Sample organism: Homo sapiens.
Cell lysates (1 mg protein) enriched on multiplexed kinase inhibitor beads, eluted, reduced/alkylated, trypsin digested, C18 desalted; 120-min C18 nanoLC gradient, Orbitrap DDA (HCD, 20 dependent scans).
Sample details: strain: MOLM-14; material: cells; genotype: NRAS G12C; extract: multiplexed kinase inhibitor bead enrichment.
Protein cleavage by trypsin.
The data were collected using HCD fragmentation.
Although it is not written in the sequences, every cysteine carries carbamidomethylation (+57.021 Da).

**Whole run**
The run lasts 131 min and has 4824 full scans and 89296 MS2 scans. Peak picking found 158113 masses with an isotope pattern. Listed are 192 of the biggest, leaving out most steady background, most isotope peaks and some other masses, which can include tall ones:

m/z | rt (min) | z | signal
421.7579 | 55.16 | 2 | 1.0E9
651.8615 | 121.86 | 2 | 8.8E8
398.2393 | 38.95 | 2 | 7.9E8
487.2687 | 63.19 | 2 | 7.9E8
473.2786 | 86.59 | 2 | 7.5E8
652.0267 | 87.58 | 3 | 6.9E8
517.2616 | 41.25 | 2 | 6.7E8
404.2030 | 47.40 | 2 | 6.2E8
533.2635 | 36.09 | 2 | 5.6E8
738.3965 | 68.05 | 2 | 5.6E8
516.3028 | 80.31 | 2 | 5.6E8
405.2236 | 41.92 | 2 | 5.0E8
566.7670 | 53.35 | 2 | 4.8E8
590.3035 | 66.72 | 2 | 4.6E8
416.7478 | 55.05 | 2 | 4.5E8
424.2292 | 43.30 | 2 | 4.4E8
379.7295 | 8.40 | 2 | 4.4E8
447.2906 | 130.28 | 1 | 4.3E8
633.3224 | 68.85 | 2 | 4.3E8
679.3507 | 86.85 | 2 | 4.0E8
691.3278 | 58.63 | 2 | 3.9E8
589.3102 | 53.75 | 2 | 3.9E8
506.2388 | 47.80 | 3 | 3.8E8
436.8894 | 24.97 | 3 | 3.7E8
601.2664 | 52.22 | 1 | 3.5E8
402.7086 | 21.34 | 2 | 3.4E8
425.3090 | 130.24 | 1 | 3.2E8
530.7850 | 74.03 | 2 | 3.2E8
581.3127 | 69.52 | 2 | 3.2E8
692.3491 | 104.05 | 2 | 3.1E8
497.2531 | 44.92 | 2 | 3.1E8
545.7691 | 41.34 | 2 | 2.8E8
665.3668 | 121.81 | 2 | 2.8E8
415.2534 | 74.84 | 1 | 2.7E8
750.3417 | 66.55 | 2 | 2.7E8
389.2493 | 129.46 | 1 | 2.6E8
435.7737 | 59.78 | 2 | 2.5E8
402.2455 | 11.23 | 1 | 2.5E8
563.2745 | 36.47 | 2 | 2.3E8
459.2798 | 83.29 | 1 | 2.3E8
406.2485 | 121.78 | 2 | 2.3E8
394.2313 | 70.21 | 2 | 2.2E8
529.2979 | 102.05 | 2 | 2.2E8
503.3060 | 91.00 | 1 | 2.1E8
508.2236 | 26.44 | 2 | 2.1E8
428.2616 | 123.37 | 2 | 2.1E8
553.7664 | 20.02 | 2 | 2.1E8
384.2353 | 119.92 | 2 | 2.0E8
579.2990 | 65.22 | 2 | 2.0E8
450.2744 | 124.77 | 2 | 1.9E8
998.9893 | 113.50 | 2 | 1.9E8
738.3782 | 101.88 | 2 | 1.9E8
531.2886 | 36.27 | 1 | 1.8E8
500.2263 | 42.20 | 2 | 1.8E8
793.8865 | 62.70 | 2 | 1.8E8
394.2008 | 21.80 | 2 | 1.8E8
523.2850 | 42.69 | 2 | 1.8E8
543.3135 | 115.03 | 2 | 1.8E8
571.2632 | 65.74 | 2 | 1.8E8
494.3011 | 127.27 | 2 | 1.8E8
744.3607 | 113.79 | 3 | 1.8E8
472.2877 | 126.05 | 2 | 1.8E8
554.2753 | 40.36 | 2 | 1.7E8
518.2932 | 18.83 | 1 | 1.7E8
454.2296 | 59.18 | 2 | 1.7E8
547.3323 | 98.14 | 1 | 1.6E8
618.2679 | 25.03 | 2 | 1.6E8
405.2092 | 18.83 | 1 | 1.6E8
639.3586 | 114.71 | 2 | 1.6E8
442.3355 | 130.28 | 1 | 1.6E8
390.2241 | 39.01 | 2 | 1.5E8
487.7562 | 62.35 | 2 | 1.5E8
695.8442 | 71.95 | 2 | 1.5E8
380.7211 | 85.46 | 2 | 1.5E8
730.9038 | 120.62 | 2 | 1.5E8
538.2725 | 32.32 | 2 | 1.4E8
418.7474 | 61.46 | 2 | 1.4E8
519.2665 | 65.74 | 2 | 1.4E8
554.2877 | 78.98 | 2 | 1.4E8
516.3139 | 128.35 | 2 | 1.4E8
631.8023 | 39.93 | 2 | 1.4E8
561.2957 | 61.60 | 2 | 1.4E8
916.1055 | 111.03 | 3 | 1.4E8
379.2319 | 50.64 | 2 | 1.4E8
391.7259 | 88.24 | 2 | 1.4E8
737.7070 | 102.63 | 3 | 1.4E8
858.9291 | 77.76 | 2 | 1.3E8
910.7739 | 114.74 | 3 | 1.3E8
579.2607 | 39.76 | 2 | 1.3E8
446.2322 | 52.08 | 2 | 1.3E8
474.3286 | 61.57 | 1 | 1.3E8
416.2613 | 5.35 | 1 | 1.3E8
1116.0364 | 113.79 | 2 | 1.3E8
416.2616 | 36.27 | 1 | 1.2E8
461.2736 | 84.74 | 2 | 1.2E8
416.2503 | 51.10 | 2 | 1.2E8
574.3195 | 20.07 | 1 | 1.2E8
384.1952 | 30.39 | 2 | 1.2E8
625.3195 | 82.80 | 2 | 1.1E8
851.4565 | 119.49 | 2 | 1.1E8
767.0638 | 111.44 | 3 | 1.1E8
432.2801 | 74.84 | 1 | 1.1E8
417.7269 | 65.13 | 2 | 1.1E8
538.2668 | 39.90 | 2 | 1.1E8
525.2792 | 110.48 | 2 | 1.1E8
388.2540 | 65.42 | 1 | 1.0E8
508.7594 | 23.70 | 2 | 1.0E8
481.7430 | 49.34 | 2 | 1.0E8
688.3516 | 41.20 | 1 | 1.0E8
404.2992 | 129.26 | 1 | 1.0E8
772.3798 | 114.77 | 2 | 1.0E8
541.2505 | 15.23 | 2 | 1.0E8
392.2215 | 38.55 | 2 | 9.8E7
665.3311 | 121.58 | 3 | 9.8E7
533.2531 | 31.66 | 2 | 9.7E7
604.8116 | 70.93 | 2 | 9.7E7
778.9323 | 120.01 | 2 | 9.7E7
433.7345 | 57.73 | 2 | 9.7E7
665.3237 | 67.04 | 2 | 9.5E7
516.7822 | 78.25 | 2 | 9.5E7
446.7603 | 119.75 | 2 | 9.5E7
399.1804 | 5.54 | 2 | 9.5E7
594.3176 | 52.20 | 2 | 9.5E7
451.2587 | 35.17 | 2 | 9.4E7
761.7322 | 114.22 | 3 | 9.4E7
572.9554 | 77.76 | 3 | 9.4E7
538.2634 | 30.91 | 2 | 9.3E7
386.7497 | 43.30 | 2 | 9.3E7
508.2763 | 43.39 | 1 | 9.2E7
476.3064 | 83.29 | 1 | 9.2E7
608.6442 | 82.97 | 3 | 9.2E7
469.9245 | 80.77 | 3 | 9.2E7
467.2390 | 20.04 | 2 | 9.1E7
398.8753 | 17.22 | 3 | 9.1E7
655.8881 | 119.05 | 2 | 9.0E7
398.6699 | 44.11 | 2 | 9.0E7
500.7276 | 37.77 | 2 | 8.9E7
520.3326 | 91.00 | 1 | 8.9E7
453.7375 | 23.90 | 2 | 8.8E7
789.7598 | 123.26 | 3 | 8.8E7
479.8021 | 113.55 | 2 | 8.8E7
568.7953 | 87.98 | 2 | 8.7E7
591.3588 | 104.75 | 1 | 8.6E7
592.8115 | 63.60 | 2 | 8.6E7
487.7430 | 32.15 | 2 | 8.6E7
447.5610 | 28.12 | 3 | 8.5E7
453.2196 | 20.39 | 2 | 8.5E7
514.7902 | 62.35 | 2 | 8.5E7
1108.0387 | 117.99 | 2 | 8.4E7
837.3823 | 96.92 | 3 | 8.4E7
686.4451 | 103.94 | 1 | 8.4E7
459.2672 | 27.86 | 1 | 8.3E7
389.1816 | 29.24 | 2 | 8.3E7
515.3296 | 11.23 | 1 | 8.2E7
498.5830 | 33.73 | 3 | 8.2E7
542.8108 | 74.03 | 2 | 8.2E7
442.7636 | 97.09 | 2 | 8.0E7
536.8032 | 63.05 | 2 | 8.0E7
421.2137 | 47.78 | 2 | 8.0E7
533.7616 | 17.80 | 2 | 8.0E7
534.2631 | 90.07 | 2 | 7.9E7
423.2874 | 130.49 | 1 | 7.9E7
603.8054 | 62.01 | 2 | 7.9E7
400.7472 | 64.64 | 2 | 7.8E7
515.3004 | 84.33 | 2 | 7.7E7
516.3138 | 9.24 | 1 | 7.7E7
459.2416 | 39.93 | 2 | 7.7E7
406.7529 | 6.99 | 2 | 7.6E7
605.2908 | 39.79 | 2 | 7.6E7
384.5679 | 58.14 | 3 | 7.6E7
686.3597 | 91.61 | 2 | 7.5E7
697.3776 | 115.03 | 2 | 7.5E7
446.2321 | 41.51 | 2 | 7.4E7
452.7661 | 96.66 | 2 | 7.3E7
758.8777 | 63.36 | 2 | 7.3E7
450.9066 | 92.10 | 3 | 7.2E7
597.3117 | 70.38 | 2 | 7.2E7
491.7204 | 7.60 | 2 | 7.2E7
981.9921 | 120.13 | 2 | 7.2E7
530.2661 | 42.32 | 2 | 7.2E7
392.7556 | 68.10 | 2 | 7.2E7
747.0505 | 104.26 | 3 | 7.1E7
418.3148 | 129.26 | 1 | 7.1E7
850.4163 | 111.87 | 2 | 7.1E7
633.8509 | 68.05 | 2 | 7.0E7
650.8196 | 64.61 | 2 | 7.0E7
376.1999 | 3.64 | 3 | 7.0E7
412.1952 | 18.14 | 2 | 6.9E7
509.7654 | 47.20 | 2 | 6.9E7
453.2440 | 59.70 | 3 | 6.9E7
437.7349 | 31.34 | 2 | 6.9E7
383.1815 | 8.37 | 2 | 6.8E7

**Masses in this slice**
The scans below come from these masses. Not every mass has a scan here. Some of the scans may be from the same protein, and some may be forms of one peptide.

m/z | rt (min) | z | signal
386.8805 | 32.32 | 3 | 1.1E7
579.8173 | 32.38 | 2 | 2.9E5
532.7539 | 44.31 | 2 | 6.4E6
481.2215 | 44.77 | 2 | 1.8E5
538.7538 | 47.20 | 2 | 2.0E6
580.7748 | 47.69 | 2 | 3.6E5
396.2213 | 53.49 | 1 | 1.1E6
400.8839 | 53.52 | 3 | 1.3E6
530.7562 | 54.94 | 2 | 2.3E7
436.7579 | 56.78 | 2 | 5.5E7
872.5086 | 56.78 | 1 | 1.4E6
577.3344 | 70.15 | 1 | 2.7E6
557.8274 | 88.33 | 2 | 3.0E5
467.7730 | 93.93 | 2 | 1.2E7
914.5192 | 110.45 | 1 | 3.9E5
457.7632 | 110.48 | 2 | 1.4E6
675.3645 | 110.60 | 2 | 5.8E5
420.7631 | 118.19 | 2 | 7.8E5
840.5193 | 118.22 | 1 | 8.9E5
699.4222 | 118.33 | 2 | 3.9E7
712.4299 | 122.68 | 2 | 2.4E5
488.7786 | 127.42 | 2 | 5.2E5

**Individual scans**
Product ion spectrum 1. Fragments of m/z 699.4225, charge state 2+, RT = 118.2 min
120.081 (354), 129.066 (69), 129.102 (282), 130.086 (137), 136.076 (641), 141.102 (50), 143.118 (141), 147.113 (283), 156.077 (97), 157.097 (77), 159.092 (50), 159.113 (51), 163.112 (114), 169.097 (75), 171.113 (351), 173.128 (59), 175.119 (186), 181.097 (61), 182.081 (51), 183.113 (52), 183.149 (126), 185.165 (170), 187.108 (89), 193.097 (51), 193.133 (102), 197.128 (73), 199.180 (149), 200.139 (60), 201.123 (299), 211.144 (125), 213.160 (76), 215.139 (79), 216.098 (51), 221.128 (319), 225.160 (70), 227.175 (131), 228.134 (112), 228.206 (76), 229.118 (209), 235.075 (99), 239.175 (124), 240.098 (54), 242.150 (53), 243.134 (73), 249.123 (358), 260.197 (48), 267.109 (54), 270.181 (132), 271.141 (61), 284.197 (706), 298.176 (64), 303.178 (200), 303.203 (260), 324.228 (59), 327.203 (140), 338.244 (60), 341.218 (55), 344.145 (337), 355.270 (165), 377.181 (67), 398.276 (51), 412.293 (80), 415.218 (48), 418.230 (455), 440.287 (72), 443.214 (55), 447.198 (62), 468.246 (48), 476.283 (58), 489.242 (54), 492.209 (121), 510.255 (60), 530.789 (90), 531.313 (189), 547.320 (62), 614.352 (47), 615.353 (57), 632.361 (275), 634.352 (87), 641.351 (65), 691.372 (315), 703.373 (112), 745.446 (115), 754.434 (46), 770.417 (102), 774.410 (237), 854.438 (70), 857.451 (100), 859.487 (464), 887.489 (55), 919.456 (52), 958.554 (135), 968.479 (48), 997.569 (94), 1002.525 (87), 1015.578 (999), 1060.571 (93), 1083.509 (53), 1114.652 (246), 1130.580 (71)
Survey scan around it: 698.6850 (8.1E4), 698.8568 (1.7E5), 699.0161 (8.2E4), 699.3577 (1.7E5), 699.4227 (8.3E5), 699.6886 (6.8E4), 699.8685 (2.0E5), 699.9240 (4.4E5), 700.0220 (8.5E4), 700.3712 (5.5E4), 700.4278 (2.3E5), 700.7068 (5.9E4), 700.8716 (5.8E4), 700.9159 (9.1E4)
Likeliest peptide: LGLVGVNLTLDGVK 99%
Ion assignments: 147.113 y1; 303.203 y3; 418.230 y4; 531.313 y5; 632.361 y6; 745.446 y7; 859.487 y8; 958.554 y9; 1015.578 y10; 1114.652 y11; 171.113 b2; 284.197 b3; 440.287 b5; 129.102 y1-H2O; 130.086 y1-NH3; 614.352 y6-H2O; 997.569 y10-H2O; 143.118 a2; 412.293 a5; 270.181 int GLV; 271.141 int GVN; 327.203 int VNL

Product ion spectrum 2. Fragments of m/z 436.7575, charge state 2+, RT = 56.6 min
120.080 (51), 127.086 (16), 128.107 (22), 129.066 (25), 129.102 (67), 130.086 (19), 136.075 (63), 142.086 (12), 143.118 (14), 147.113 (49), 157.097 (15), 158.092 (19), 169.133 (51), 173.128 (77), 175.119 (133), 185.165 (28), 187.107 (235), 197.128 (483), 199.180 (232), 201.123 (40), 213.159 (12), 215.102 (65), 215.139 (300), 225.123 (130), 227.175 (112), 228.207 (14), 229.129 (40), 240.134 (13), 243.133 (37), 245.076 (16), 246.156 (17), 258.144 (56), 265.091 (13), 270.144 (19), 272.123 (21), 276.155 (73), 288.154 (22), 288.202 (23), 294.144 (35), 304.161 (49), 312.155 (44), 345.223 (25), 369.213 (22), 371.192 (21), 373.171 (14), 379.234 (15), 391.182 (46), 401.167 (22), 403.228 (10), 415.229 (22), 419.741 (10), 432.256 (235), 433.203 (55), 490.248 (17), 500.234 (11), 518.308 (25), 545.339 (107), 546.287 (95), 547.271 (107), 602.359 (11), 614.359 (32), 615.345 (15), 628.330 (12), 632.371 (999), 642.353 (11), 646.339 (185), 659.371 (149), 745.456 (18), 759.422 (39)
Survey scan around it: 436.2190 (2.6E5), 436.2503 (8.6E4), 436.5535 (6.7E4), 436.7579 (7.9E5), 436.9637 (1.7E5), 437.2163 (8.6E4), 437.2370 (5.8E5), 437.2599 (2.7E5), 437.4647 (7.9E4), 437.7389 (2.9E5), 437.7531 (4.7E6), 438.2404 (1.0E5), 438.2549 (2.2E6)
Likeliest peptide: LLVGVDEK 99%
Ion assignments: 147.113 y1; 276.155 y2; 391.182 y3; 490.248 y4; 547.271 y5; 646.339 y6; 759.422 y7; 227.175 b2; 129.102 y1-H2O; 130.086 y1-NH3; 258.144 y2-H2O; 373.171 y3-H2O; 628.330 y6-H2O; 199.180 a2

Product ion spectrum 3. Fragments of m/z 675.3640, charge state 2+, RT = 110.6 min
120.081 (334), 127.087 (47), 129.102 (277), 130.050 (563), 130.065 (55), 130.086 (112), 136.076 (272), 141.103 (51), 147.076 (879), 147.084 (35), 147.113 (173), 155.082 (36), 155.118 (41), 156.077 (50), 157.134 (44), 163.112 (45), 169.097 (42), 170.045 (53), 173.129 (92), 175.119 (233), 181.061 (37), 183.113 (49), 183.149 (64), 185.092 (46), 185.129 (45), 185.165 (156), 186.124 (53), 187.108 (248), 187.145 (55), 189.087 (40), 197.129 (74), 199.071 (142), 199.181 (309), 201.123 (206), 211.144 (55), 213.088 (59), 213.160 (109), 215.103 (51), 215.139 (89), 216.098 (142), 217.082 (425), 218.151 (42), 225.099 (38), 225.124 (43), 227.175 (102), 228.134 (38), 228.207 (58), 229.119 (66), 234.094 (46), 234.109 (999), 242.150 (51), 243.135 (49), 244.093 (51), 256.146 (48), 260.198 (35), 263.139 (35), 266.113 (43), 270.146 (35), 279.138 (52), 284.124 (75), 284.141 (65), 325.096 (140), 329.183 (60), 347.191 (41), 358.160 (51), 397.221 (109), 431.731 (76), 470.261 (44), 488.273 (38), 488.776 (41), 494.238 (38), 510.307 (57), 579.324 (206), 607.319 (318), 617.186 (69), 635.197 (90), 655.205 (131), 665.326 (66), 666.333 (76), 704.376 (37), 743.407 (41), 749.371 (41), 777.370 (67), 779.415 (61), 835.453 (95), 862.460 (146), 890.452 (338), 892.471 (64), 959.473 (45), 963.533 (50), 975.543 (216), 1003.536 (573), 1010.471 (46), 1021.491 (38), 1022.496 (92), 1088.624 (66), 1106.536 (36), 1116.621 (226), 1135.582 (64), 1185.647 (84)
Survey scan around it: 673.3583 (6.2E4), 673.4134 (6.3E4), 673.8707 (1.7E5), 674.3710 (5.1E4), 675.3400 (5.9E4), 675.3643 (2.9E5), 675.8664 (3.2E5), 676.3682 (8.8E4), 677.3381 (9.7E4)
Likeliest peptide: LLQDHPWLLSQ 99%
Ion assignments: 147.076 y1; 234.109 y2; 347.191 y3; 743.407 y6; 227.175 b2; 470.261 b4; 607.319 b5; 704.376 b6; 890.452 b7; 1003.536 b8; 1116.621 b9; 130.050 y1-NH3; 216.098 y2-H2O; 217.082 y2-NH3; 329.183 y3-H2O; 862.460 y7-H2O; 431.731 y7-H2O^2+; 1106.536 y9-NH3; 1185.647 b10-H2O; 199.181 a2; 579.324 a5; 975.543 a8; 1088.624 a9; 173.129 int LS-CO; 183.113 int LS-H2O; 201.123 int LS; 242.150 int LQ; 244.093 int QD; 256.146 int PW-CO; 284.141 int PW; 397.221 int PWL; 494.238 int LQDH; 510.307 int PWLL

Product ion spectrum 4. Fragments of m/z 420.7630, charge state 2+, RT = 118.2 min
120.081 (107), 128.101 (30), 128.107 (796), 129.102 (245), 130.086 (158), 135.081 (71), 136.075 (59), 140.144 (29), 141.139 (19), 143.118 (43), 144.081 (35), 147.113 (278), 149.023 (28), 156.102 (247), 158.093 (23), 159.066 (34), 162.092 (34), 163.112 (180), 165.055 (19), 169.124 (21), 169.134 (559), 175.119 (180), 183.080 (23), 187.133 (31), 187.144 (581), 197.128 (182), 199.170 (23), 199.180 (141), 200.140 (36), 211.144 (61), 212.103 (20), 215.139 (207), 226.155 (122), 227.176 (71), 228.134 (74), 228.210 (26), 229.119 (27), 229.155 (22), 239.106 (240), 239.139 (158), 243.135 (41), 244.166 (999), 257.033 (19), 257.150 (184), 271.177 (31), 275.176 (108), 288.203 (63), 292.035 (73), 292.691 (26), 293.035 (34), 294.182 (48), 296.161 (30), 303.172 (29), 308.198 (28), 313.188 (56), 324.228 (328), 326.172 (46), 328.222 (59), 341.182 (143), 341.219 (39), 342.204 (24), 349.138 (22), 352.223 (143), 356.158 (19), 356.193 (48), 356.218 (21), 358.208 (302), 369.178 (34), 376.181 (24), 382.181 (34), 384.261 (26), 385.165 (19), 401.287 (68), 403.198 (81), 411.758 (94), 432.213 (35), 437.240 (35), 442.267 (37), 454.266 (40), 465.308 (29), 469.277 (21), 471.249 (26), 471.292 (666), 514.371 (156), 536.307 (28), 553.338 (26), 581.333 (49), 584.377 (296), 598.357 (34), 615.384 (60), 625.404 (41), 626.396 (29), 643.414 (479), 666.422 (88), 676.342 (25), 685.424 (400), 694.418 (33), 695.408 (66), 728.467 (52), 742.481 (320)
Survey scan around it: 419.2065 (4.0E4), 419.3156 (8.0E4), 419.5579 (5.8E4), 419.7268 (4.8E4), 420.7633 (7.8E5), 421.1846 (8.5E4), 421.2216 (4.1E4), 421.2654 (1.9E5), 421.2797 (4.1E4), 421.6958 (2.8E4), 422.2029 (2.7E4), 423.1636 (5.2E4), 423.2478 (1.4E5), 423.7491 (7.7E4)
Likeliest peptide: (+42.01)-LTLLNPK 85%
Ion assignments: 147.113 y1; 244.166 y2; 358.208 y3; 471.292 y4; 584.377 y5; 292.691 y5^2+; 685.424 y6; 156.102 b1; 257.150 b2; 694.418 b6; 129.102 y1-H2O; 130.086 y1-NH3; 226.155 y2-H2O; 341.182 y3-NH3; 454.266 y4-NH3; 239.139 b2-H2O; 352.223 b3-H2O; 465.308 b4-H2O; 128.107 a1; 229.155 a2; 666.422 a6; 411.758 precursor-H2O^2+; 187.144 int TL-CO; 197.128 int TL-H2O; 199.180 int LL-CO; 200.140 int LN-CO; 212.103 int NP; 215.139 int TL; 227.176 int LL; 228.134 int LN; 328.222 int TLL; 341.219 int LLN; 442.267 int TLLN

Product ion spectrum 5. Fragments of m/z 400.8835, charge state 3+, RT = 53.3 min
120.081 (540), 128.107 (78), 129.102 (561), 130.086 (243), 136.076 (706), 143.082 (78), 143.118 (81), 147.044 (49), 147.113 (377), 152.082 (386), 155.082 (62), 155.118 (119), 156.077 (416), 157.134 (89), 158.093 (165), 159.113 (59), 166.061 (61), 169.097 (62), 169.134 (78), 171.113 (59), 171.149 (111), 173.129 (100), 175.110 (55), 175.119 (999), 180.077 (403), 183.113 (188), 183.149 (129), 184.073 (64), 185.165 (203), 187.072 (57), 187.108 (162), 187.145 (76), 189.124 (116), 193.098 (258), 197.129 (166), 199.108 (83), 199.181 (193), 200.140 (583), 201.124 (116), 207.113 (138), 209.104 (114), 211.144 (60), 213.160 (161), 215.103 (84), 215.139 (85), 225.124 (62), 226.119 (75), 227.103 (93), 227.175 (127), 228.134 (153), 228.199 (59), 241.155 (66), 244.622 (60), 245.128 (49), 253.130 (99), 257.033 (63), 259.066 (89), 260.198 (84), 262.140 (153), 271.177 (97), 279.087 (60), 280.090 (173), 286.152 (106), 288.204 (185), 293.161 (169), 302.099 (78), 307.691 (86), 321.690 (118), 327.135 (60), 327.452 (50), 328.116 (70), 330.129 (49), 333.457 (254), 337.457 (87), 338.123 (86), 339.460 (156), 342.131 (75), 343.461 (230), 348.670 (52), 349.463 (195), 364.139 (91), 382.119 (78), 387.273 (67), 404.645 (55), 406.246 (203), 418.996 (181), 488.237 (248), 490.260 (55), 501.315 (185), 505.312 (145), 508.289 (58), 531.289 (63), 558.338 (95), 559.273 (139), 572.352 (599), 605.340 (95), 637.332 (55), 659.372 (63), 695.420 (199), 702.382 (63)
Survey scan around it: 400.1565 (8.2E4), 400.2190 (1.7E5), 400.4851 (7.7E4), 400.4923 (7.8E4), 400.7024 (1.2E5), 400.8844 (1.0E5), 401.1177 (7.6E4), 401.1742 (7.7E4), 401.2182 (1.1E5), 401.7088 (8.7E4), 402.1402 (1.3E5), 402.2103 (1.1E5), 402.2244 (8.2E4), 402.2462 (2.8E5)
Likeliest peptide: (+42.01)-HLLVHAPEDK 85%
Ion assignments: 147.113 y1; 262.140 y2; 488.237 y4; 244.622 y4^2+; 559.273 y5; 348.670 y6^2+; 180.077 b1; 293.161 b2; 406.246 b3; 505.312 b4; 321.690 b5^2+; 129.102 y1-H2O; 130.086 y1-NH3; 152.082 a1

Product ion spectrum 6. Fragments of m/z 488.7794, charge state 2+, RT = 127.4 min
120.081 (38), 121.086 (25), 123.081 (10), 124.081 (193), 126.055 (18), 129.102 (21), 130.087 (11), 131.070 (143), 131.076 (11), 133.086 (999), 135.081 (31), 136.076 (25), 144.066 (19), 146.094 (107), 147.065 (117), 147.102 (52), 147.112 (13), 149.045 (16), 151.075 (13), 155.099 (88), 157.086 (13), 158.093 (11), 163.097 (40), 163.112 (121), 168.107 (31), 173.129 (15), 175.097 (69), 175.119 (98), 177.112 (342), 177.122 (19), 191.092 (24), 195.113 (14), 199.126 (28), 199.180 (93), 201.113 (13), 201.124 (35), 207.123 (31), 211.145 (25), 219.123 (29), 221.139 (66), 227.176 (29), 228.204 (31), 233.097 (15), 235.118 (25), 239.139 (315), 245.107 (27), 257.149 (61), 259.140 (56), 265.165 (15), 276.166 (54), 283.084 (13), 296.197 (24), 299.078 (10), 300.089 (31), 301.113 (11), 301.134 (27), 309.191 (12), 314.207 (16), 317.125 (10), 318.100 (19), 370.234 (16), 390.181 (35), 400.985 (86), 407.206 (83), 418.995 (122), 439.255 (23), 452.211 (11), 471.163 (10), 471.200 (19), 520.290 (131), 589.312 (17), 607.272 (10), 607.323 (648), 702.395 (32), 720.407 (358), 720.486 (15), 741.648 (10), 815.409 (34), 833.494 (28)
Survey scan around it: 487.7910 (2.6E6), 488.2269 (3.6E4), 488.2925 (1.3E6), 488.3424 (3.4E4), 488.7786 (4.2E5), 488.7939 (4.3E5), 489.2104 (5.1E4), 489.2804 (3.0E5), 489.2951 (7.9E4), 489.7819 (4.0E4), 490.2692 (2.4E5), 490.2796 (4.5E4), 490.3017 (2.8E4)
Likeliest peptide: (+42.01)-TILSLMTR 90%
Ion assignments: 175.119 y1; 276.166 y2; 407.206 y3; 520.290 y4; 607.323 y5; 720.407 y6; 833.494 y7; 144.066 b1; 257.149 b2; 370.234 b3; 158.093 y1-NH3; 259.140 y2-NH3; 390.181 y3-NH3; 589.312 y5-H2O; 702.395 y6-H2O; 239.139 b2-H2O; 439.255 b4-H2O; 296.197 int ILS-H2O; 314.207 int ILS

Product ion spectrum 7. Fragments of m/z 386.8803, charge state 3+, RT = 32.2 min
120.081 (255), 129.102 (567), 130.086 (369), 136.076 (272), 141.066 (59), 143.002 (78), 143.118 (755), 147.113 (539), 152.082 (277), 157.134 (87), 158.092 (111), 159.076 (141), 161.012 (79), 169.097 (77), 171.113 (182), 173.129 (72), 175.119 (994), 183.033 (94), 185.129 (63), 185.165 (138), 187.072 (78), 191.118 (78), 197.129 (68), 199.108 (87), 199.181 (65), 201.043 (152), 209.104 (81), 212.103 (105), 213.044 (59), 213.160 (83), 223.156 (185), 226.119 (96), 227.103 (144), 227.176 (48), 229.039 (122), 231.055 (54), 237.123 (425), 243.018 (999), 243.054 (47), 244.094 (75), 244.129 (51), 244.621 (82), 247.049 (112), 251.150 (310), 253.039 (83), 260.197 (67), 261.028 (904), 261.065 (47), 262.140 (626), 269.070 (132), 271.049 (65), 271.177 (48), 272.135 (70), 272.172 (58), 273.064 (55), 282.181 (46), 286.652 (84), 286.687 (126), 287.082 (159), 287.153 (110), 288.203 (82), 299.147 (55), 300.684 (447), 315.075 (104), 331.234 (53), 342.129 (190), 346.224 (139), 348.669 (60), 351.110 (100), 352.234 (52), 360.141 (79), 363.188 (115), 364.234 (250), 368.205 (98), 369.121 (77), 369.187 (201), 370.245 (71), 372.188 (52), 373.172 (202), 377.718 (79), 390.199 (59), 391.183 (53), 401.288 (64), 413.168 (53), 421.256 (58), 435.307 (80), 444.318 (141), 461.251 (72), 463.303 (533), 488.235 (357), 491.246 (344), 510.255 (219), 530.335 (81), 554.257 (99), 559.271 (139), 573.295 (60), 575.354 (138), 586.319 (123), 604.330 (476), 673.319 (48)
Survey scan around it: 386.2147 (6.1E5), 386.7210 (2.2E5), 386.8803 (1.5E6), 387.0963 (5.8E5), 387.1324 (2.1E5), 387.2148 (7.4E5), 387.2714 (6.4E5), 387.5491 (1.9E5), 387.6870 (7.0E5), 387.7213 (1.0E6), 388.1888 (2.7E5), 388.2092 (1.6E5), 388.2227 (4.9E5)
Compared with scan 5, this peptide measures about 42.01 Da lighter. Recurring here: that scan's y1, y2, y4, y4^2+, y5 and y6^2+. Moved by the same mass, divided by the ion's charge: that scan's b2 to 251.150, b3 to 364.234, b4 to 463.303, b5^2+ to 300.684.
Likeliest peptide: HLLVHAPEDK 99%
Ion assignments: 147.113 y1; 262.140 y2; 391.183 y3; 488.235 y4; 244.621 y4^2+; 559.271 y5; 348.669 y6^2+; 251.150 b2; 364.234 b3; 463.303 b4; 300.684 b5^2+; 129.102 y1-H2O; 130.086 y1-NH3; 244.129 y2-H2O; 373.172 y3-H2O; 346.224 b3-H2O; 223.156 a2; 435.307 a4; 342.129 int PED; 413.168 int APED; 421.256 int LVHA

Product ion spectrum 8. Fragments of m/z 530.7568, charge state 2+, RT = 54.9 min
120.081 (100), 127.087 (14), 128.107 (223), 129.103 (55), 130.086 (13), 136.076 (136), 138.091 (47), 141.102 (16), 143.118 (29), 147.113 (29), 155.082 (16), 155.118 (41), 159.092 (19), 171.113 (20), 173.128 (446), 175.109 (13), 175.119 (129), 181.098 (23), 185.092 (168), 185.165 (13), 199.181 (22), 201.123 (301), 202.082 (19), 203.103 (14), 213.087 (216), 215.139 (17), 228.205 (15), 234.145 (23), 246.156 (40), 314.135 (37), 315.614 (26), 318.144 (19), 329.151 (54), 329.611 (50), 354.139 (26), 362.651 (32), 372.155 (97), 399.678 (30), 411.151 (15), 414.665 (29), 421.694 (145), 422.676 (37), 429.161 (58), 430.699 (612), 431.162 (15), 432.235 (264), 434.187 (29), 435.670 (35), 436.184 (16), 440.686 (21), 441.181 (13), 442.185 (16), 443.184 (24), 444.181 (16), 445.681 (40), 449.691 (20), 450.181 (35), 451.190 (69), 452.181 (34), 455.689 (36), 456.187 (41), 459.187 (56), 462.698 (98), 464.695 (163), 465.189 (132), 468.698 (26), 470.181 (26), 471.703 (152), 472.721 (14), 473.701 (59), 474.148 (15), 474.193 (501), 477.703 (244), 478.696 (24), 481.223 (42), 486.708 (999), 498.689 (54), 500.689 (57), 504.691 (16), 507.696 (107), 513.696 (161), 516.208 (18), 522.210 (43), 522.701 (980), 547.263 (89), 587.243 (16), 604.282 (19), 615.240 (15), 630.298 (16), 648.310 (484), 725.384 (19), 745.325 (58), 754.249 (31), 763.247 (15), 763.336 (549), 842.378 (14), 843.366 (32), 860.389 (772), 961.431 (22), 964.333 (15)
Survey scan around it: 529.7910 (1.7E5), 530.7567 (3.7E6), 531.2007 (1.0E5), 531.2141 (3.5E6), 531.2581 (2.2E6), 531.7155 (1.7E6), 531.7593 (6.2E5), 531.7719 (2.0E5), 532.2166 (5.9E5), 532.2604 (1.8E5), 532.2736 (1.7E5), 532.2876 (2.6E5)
Likeliest peptide: VTPDTDWAR 99%
Ion assignments: 175.119 y1; 246.156 y2; 432.235 y3; 547.263 y4; 648.310 y5; 763.336 y6; 860.389 y7; 430.699 y7^2+; 961.431 y8; 481.223 y8^2+; 201.123 b2; 630.298 y5-H2O; 745.325 y6-H2O; 842.378 y7-H2O; 843.366 y7-NH3; 421.694 y7-H2O^2+; 173.128 a2; 314.135 int TPD; 429.161 int PDTD; 615.240 int PDTDW; 159.092 immonium W

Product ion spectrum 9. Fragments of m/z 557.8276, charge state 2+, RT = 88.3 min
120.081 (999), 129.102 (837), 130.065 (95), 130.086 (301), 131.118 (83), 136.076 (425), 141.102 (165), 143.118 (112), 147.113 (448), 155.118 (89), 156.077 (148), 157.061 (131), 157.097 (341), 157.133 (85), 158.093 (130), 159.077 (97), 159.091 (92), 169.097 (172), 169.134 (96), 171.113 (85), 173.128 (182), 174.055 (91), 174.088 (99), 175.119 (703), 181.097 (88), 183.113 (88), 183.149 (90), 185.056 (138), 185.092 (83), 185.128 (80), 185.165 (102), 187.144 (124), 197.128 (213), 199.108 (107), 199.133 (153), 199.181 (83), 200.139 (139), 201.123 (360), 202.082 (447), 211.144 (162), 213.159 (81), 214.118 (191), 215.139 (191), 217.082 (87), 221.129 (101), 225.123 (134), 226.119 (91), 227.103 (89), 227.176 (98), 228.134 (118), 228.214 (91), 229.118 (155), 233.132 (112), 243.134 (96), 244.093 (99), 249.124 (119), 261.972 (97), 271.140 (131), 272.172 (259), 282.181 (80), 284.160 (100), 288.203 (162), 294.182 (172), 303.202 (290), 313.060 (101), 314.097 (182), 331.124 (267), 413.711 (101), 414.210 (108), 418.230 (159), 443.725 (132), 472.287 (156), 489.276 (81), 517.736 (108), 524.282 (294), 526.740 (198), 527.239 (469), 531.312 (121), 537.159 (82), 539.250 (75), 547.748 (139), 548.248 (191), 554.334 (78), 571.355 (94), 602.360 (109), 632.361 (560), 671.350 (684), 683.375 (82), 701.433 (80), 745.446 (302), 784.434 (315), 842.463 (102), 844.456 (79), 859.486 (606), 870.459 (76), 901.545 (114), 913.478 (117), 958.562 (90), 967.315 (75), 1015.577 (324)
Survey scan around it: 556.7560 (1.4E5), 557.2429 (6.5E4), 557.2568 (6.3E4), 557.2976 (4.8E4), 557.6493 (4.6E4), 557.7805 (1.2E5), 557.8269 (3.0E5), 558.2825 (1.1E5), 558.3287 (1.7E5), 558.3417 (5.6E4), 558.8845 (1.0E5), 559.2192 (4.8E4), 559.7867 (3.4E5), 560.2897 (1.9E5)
Relative to scan 1, the neutral mass is about 283.19 Da lighter. Shared peaks include that scan's y3, y4, y5, y6, y7, y8, y9 and y10. Moved by the same mass: scan 1's b5 to 157.097 (b2 here).
Likeliest peptide: VGVNLTLDGVK 99%
Ion assignments: 147.113 y1; 303.202 y3; 418.230 y4; 531.312 y5; 632.361 y6; 745.446 y7; 859.486 y8; 958.562 y9; 1015.577 y10; 157.097 b2; 130.086 y1-NH3; 842.463 y8-NH3; 129.102 a2; 271.140 int GVN

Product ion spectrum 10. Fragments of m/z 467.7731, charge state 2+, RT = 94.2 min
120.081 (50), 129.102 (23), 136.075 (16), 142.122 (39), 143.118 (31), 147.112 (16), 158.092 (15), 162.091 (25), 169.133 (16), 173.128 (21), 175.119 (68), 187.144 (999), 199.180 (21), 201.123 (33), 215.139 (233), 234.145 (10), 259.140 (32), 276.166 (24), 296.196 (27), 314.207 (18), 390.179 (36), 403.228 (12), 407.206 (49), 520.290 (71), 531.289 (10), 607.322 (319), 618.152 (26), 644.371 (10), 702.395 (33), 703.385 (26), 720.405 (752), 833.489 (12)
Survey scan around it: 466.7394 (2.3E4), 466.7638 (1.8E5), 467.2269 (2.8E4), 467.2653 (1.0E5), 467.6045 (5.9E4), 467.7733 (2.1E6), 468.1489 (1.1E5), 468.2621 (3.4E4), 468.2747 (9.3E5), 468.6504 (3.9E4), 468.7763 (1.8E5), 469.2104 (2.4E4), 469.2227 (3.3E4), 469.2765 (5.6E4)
Relative to scan 6, the neutral mass is about 42.01 Da lighter. Recurring here: that scan's y1, y2, y3, y4, y5, y6 and y7. Moved by the same mass: that scan's b2 to 215.139.
Likeliest peptide: TILSLMTR 99%
Ion assignments: 175.119 y1; 276.166 y2; 407.206 y3; 520.290 y4; 607.322 y5; 720.405 y6; 833.489 y7; 215.139 b2; 158.092 y1-NH3; 259.140 y2-NH3; 390.179 y3-NH3; 702.395 y6-H2O; 703.385 y6-NH3; 187.144 a2; 173.128 int LS-CO; 201.123 int LS; 296.196 int ILS-H2O; 314.207 int ILS

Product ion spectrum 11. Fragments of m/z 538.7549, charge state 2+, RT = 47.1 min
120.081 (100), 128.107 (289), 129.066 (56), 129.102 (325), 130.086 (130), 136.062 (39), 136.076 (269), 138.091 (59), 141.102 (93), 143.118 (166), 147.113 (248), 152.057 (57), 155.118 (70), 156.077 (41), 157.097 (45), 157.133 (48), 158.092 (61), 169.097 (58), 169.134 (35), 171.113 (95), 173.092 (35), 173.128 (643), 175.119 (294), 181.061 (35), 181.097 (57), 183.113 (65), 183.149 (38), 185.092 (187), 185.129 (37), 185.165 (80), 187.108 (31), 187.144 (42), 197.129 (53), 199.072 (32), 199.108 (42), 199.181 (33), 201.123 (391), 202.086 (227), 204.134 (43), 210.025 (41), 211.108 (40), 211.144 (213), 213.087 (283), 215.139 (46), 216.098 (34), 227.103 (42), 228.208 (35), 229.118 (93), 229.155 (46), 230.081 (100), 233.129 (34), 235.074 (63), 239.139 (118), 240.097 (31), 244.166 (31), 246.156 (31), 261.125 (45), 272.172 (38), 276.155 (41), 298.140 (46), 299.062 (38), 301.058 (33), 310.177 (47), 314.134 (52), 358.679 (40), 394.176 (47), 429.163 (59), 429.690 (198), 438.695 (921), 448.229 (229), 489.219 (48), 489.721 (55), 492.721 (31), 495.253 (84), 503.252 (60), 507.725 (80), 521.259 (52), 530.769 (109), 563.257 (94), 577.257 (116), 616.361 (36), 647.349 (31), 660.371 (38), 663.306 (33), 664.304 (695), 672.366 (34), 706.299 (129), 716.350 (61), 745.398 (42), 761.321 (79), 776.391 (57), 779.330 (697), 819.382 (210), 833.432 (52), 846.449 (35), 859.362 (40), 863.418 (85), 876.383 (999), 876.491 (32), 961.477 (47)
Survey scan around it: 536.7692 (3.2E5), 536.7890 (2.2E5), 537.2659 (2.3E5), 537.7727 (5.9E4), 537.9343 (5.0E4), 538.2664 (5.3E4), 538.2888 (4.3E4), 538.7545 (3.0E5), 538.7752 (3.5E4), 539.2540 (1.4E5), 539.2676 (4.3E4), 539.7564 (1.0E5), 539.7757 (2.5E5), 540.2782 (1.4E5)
Compared with scan 8, the neutral mass is about 16.00 Da heavier. Recurring here: scan 8's b2, y1 and y2. Shifted by that mass: that scan's y3 to 448.229, y4 to 563.257, y5 to 664.304, y6 to 779.330, y7 to 876.383.
Likeliest peptide: VTPDTDW(+15.99)AR 90%
Ion assignments: 175.119 y1; 246.156 y2; 448.229 y3; 563.257 y4; 664.304 y5; 779.330 y6; 876.383 y7; 438.695 y7^2+; 489.219 y8^2+; 201.123 b2; 158.092 y1-NH3; 761.321 y6-H2O; 859.362 y7-NH3; 429.690 y7-H2O^2+; 183.113 b2-H2O; 173.128 a2; 171.113 int TP-CO; 181.097 int TP-H2O; 185.092 int PD-CO; 199.108 int TP; 213.087 int PD; 314.134 int TPD; 429.163 int PDTD; 489.721 y8^2+ isotope

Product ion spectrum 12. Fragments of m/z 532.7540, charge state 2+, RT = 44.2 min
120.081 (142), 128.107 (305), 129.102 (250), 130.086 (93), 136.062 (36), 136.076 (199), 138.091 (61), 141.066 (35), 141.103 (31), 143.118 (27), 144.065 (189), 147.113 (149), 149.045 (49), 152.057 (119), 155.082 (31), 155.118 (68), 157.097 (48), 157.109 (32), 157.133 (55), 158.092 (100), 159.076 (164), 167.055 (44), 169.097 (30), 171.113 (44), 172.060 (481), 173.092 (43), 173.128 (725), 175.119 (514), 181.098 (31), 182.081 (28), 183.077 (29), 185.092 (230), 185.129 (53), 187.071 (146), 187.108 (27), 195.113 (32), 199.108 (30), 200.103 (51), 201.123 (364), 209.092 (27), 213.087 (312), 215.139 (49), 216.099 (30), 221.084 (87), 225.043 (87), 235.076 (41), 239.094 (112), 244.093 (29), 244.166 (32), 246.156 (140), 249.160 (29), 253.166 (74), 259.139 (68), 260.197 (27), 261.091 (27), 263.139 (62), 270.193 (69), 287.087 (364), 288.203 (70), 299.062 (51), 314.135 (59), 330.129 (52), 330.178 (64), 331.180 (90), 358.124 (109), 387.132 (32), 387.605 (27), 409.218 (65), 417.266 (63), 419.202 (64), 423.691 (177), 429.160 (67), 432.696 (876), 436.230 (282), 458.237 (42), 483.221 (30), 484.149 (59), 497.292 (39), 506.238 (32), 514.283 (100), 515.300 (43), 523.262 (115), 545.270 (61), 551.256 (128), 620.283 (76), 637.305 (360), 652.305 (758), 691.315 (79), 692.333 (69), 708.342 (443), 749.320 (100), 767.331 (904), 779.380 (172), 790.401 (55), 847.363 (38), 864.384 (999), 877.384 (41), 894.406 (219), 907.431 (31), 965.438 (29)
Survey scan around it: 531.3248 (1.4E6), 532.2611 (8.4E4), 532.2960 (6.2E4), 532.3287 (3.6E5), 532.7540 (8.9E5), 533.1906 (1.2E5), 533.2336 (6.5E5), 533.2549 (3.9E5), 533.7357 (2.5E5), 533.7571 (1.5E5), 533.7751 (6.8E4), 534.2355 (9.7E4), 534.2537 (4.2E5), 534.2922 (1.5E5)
Against scan 8, the neutral mass is about 3.99 Da heavier. Shared peaks include scan 8's b2, y1 and y2. Moved by the same mass: that scan's y3 to 436.230, y4 to 551.256, y5 to 652.305, y6 to 767.331, y7 to 864.384.
Likeliest peptide: VTPDTDW(+3.99)AR 90%
Ion assignments: 175.119 y1; 246.156 y2; 436.230 y3; 551.256 y4; 652.305 y5; 767.331 y6; 864.384 y7; 432.696 y7^2+; 965.438 y8; 483.221 y8^2+; 201.123 b2; 157.109 y1-H2O; 158.092 y1-NH3; 419.202 y3-NH3; 749.320 y6-H2O; 847.363 y7-NH3; 423.691 y7-H2O^2+; 173.128 a2; 171.113 int TP-CO; 181.098 int TP-H2O; 185.092 int PD-CO; 199.108 int TP; 213.087 int PD; 314.135 int TPD; 429.160 int PDTD

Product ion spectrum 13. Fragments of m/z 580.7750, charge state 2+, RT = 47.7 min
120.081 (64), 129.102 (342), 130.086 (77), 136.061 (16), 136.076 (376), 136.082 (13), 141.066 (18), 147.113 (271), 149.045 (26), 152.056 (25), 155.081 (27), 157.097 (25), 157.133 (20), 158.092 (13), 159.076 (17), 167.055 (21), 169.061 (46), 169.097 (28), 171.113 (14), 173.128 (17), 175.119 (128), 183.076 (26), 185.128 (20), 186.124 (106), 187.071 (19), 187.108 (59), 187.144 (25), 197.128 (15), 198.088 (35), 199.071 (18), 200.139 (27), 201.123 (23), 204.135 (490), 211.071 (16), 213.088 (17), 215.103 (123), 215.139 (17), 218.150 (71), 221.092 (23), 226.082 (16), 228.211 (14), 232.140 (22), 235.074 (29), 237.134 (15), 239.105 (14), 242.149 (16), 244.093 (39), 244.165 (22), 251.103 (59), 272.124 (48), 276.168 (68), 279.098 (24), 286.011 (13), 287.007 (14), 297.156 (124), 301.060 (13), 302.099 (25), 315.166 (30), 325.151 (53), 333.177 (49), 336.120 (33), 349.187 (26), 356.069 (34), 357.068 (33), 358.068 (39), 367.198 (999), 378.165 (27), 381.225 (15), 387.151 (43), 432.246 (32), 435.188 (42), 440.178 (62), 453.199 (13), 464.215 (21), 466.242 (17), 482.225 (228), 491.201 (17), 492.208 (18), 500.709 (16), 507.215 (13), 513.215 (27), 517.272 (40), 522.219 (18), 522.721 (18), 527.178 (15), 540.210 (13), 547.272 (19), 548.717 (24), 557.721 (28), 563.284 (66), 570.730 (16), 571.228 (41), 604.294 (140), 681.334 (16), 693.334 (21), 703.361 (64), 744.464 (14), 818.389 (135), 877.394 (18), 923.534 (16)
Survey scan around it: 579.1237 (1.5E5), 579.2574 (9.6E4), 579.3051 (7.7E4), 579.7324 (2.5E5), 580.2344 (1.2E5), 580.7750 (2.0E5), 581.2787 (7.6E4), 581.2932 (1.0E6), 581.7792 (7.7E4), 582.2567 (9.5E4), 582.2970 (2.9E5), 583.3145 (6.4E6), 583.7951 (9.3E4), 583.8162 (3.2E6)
Likeliest peptide: EGGVDVGDVDAK 99%
Ion assignments: 147.113 y1; 218.150 y2; 333.177 y3; 432.246 y4; 547.272 y5; 604.294 y6; 703.361 y7; 818.389 y8; 187.071 b2; 244.093 b3; 129.102 y1-H2O; 130.086 y1-NH3; 200.139 y2-H2O; 201.123 y2-NH3; 315.166 y3-H2O; 169.061 b2-H2O; 226.082 b3-H2O; 325.151 b4-H2O; 440.178 b5-H2O; 159.076 a2

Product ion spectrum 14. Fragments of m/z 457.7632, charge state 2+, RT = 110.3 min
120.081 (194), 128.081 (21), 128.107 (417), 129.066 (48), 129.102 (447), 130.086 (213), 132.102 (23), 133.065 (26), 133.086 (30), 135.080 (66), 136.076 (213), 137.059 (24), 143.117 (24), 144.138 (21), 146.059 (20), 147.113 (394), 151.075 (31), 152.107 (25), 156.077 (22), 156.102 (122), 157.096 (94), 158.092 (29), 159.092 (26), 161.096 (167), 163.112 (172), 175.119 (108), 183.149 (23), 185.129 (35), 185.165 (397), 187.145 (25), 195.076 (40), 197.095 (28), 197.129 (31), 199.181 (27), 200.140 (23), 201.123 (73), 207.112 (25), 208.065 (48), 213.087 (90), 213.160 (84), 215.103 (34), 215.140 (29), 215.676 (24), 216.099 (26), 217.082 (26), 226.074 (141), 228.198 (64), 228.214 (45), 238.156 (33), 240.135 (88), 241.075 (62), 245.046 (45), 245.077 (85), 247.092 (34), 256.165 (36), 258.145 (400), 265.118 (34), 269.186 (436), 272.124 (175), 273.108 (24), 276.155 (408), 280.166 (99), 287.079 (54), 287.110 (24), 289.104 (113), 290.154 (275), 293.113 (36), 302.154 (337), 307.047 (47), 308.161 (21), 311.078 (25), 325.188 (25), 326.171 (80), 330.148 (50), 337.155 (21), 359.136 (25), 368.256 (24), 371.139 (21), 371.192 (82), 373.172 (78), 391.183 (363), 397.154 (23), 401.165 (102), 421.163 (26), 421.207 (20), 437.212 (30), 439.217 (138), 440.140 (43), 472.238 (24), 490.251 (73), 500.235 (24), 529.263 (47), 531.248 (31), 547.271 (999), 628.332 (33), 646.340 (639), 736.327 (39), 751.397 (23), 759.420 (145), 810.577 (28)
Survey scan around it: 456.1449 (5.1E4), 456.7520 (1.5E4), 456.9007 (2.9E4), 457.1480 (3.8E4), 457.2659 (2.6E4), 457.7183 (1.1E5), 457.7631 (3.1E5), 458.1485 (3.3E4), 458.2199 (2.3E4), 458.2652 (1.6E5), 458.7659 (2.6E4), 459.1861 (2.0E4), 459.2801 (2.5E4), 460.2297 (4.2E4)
Compared with scan 2, the neutral mass is about 42.01 Da heavier. The peaks in common include scan 2's y1, y2, y3, y4, y5, y6 and y7. Moved by the same mass: that scan's b2 to 269.186.
Likeliest peptide: (+42.01)-LLVGVDEK 90%
Ion assignments: 147.113 y1; 276.155 y2; 391.183 y3; 490.251 y4; 547.271 y5; 646.340 y6; 759.420 y7; 156.102 b1; 269.186 b2; 368.256 b3; 129.102 y1-H2O; 130.086 y1-NH3; 258.145 y2-H2O; 373.172 y3-H2O; 472.238 y4-H2O; 529.263 y5-H2O; 628.332 y6-H2O; 128.107 a1; 157.096 int VG; 185.165 int LV-CO; 213.160 int LV; 215.103 int VD; 217.082 int DE-CO; 245.077 int DE; 256.165 int VGV; 272.124 int GVD; 371.192 int VGVD; 401.165 int GVDE

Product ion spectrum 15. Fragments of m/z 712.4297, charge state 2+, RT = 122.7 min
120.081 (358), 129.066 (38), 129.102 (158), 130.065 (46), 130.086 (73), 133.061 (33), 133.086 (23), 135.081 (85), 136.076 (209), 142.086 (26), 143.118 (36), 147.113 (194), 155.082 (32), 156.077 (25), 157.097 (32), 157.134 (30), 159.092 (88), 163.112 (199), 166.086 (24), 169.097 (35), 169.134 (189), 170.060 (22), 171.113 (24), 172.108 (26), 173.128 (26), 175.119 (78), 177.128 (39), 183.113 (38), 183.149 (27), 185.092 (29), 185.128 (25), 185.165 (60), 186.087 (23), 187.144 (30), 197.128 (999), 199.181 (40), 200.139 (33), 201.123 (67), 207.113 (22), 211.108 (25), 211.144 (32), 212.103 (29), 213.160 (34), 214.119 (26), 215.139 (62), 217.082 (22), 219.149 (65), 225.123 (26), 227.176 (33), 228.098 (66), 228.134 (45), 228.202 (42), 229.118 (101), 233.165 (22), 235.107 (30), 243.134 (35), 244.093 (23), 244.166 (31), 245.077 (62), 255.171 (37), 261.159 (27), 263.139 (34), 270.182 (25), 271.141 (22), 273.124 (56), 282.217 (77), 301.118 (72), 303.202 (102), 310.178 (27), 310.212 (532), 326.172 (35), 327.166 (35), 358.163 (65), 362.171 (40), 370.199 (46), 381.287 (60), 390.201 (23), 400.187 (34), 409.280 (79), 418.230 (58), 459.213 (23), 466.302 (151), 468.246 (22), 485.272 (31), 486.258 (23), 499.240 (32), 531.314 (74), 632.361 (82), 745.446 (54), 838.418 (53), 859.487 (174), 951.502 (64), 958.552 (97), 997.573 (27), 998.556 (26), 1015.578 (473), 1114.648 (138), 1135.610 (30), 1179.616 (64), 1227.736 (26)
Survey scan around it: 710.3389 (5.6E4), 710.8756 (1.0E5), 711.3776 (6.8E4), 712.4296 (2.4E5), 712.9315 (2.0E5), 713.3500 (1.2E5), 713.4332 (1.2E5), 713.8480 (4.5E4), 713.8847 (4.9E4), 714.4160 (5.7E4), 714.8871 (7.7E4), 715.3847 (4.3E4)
Relative to scan 1, the neutral mass is about 26.01 Da heavier. The peaks in common include that scan's y4, y5, y6, y7, y8, y9, y10 and y11. Shifted by that mass: that scan's b2 to 197.128, b3 to 310.212, b5 to 466.302.
Likeliest peptide: (+26.02)-LGLVGVNLTLDGVK 90%
Ion assignments: 147.113 y1; 303.202 y3; 418.230 y4; 531.314 y5; 632.361 y6; 745.446 y7; 859.487 y8; 958.552 y9; 1015.578 y10; 1114.648 y11; 1227.736 y12; 197.128 b2; 310.212 b3; 409.280 b4; 466.302 b5; 129.102 y1-H2O; 130.086 y1-NH3; 997.573 y10-H2O; 998.556 y10-NH3; 169.134 a2; 282.217 a3; 381.287 a4; 143.118 int GL-CO; 157.097 int VG; 171.113 int GL; 185.165 int LV-CO; 187.144 int LT-CO; 200.139 int NL-CO; 201.123 int LD-CO; 213.160 int LV; 214.119 int VN; 215.139 int LT; 228.134 int NL; 229.118 int LD; 270.182 int GLV; 271.141 int GVN

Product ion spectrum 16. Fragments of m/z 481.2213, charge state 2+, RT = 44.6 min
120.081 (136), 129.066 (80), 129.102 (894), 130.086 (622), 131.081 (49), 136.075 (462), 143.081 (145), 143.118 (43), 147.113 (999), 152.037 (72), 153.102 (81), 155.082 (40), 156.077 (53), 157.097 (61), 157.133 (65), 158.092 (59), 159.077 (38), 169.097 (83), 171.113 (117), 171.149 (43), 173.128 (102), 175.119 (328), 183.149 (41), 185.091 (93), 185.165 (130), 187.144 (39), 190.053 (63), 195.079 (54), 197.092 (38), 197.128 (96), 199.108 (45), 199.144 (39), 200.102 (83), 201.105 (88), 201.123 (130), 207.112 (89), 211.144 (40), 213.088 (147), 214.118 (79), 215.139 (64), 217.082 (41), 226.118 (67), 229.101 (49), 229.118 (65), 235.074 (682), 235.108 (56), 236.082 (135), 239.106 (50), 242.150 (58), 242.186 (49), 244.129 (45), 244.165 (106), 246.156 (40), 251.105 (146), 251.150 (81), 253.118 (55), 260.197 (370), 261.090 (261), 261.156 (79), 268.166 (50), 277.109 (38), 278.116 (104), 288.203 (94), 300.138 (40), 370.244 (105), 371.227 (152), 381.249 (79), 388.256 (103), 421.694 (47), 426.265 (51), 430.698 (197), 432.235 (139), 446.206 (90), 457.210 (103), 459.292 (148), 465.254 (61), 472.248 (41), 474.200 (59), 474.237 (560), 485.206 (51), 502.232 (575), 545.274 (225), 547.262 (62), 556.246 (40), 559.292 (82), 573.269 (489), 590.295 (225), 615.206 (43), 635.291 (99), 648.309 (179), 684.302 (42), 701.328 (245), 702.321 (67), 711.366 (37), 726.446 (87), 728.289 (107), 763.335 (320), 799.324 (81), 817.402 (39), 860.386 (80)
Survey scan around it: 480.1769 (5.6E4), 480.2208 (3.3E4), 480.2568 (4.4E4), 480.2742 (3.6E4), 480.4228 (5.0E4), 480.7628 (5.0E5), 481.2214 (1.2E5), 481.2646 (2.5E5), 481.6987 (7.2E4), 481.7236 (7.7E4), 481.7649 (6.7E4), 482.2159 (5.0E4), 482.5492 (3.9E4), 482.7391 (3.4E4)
Compared with scan 8, this peptide measures about 99.07 Da lighter. The peaks in common include that scan's y1, y2, y3, y4, y5, y6, y7 and y7^2+.
Likeliest peptide: TPDTDWAR 90%
Ion assignments: 175.119 y1; 246.156 y2; 432.235 y3; 547.262 y4; 648.309 y5; 763.335 y6; 860.386 y7; 430.698 y7^2+; 199.108 b2; 158.092 y1-NH3; 421.694 y7-H2O^2+; 171.113 a2

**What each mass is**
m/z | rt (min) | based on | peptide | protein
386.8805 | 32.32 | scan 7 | HLLVHAPEDK | ACLY
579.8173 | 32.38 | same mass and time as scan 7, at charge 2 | HLLVHAPEDK | ACLY
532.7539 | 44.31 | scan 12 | VTPDTDW(+3.99)AR | ACLY
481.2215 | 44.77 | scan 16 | TPDTDWAR | ACLY
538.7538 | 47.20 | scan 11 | VTPDTDW(+15.99)AR | ACLY
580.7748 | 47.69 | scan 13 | EGGVDVGDVDAK | ACLY
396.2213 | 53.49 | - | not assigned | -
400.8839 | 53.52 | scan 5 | (+42.01)-HLLVHAPEDK | ACLY
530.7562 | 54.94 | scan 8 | VTPDTDWAR | ACLY
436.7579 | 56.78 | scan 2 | LLVGVDEK | ACLY
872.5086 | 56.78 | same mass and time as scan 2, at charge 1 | LLVGVDEK | ACLY
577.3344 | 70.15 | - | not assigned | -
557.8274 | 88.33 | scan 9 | VGVNLTLDGVK | ACLY
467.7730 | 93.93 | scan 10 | TILSLMTR | ACLY
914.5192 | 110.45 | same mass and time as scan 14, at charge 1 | (+42.01)-LLVGVDEK | ACLY
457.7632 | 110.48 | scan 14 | (+42.01)-LLVGVDEK | ACLY
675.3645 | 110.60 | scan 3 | LLQDHPWLLSQ | ACLY
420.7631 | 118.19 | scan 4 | (+42.01)-LTLLNPK | ACLY
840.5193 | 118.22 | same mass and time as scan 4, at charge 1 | (+42.01)-LTLLNPK | ACLY
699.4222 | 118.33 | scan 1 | LGLVGVNLTLDGVK | ACLY
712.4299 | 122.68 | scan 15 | (+26.02)-LGLVGVNLTLDGVK | ACLY
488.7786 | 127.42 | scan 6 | (+42.01)-TILSLMTR | ACLY

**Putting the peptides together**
- Scans 1, 2, 3, 4, 5, 6, 7, 8, 9, 10, 11, 12, 13, 14, 15 and 16: 10 peptides of ATP-citrate synthase (ACLY, P53396). These scans cover residues 34-53, 69-82, 137-148, 152-159, 168-177, 266-272 and 322-329 of its 1101 residues.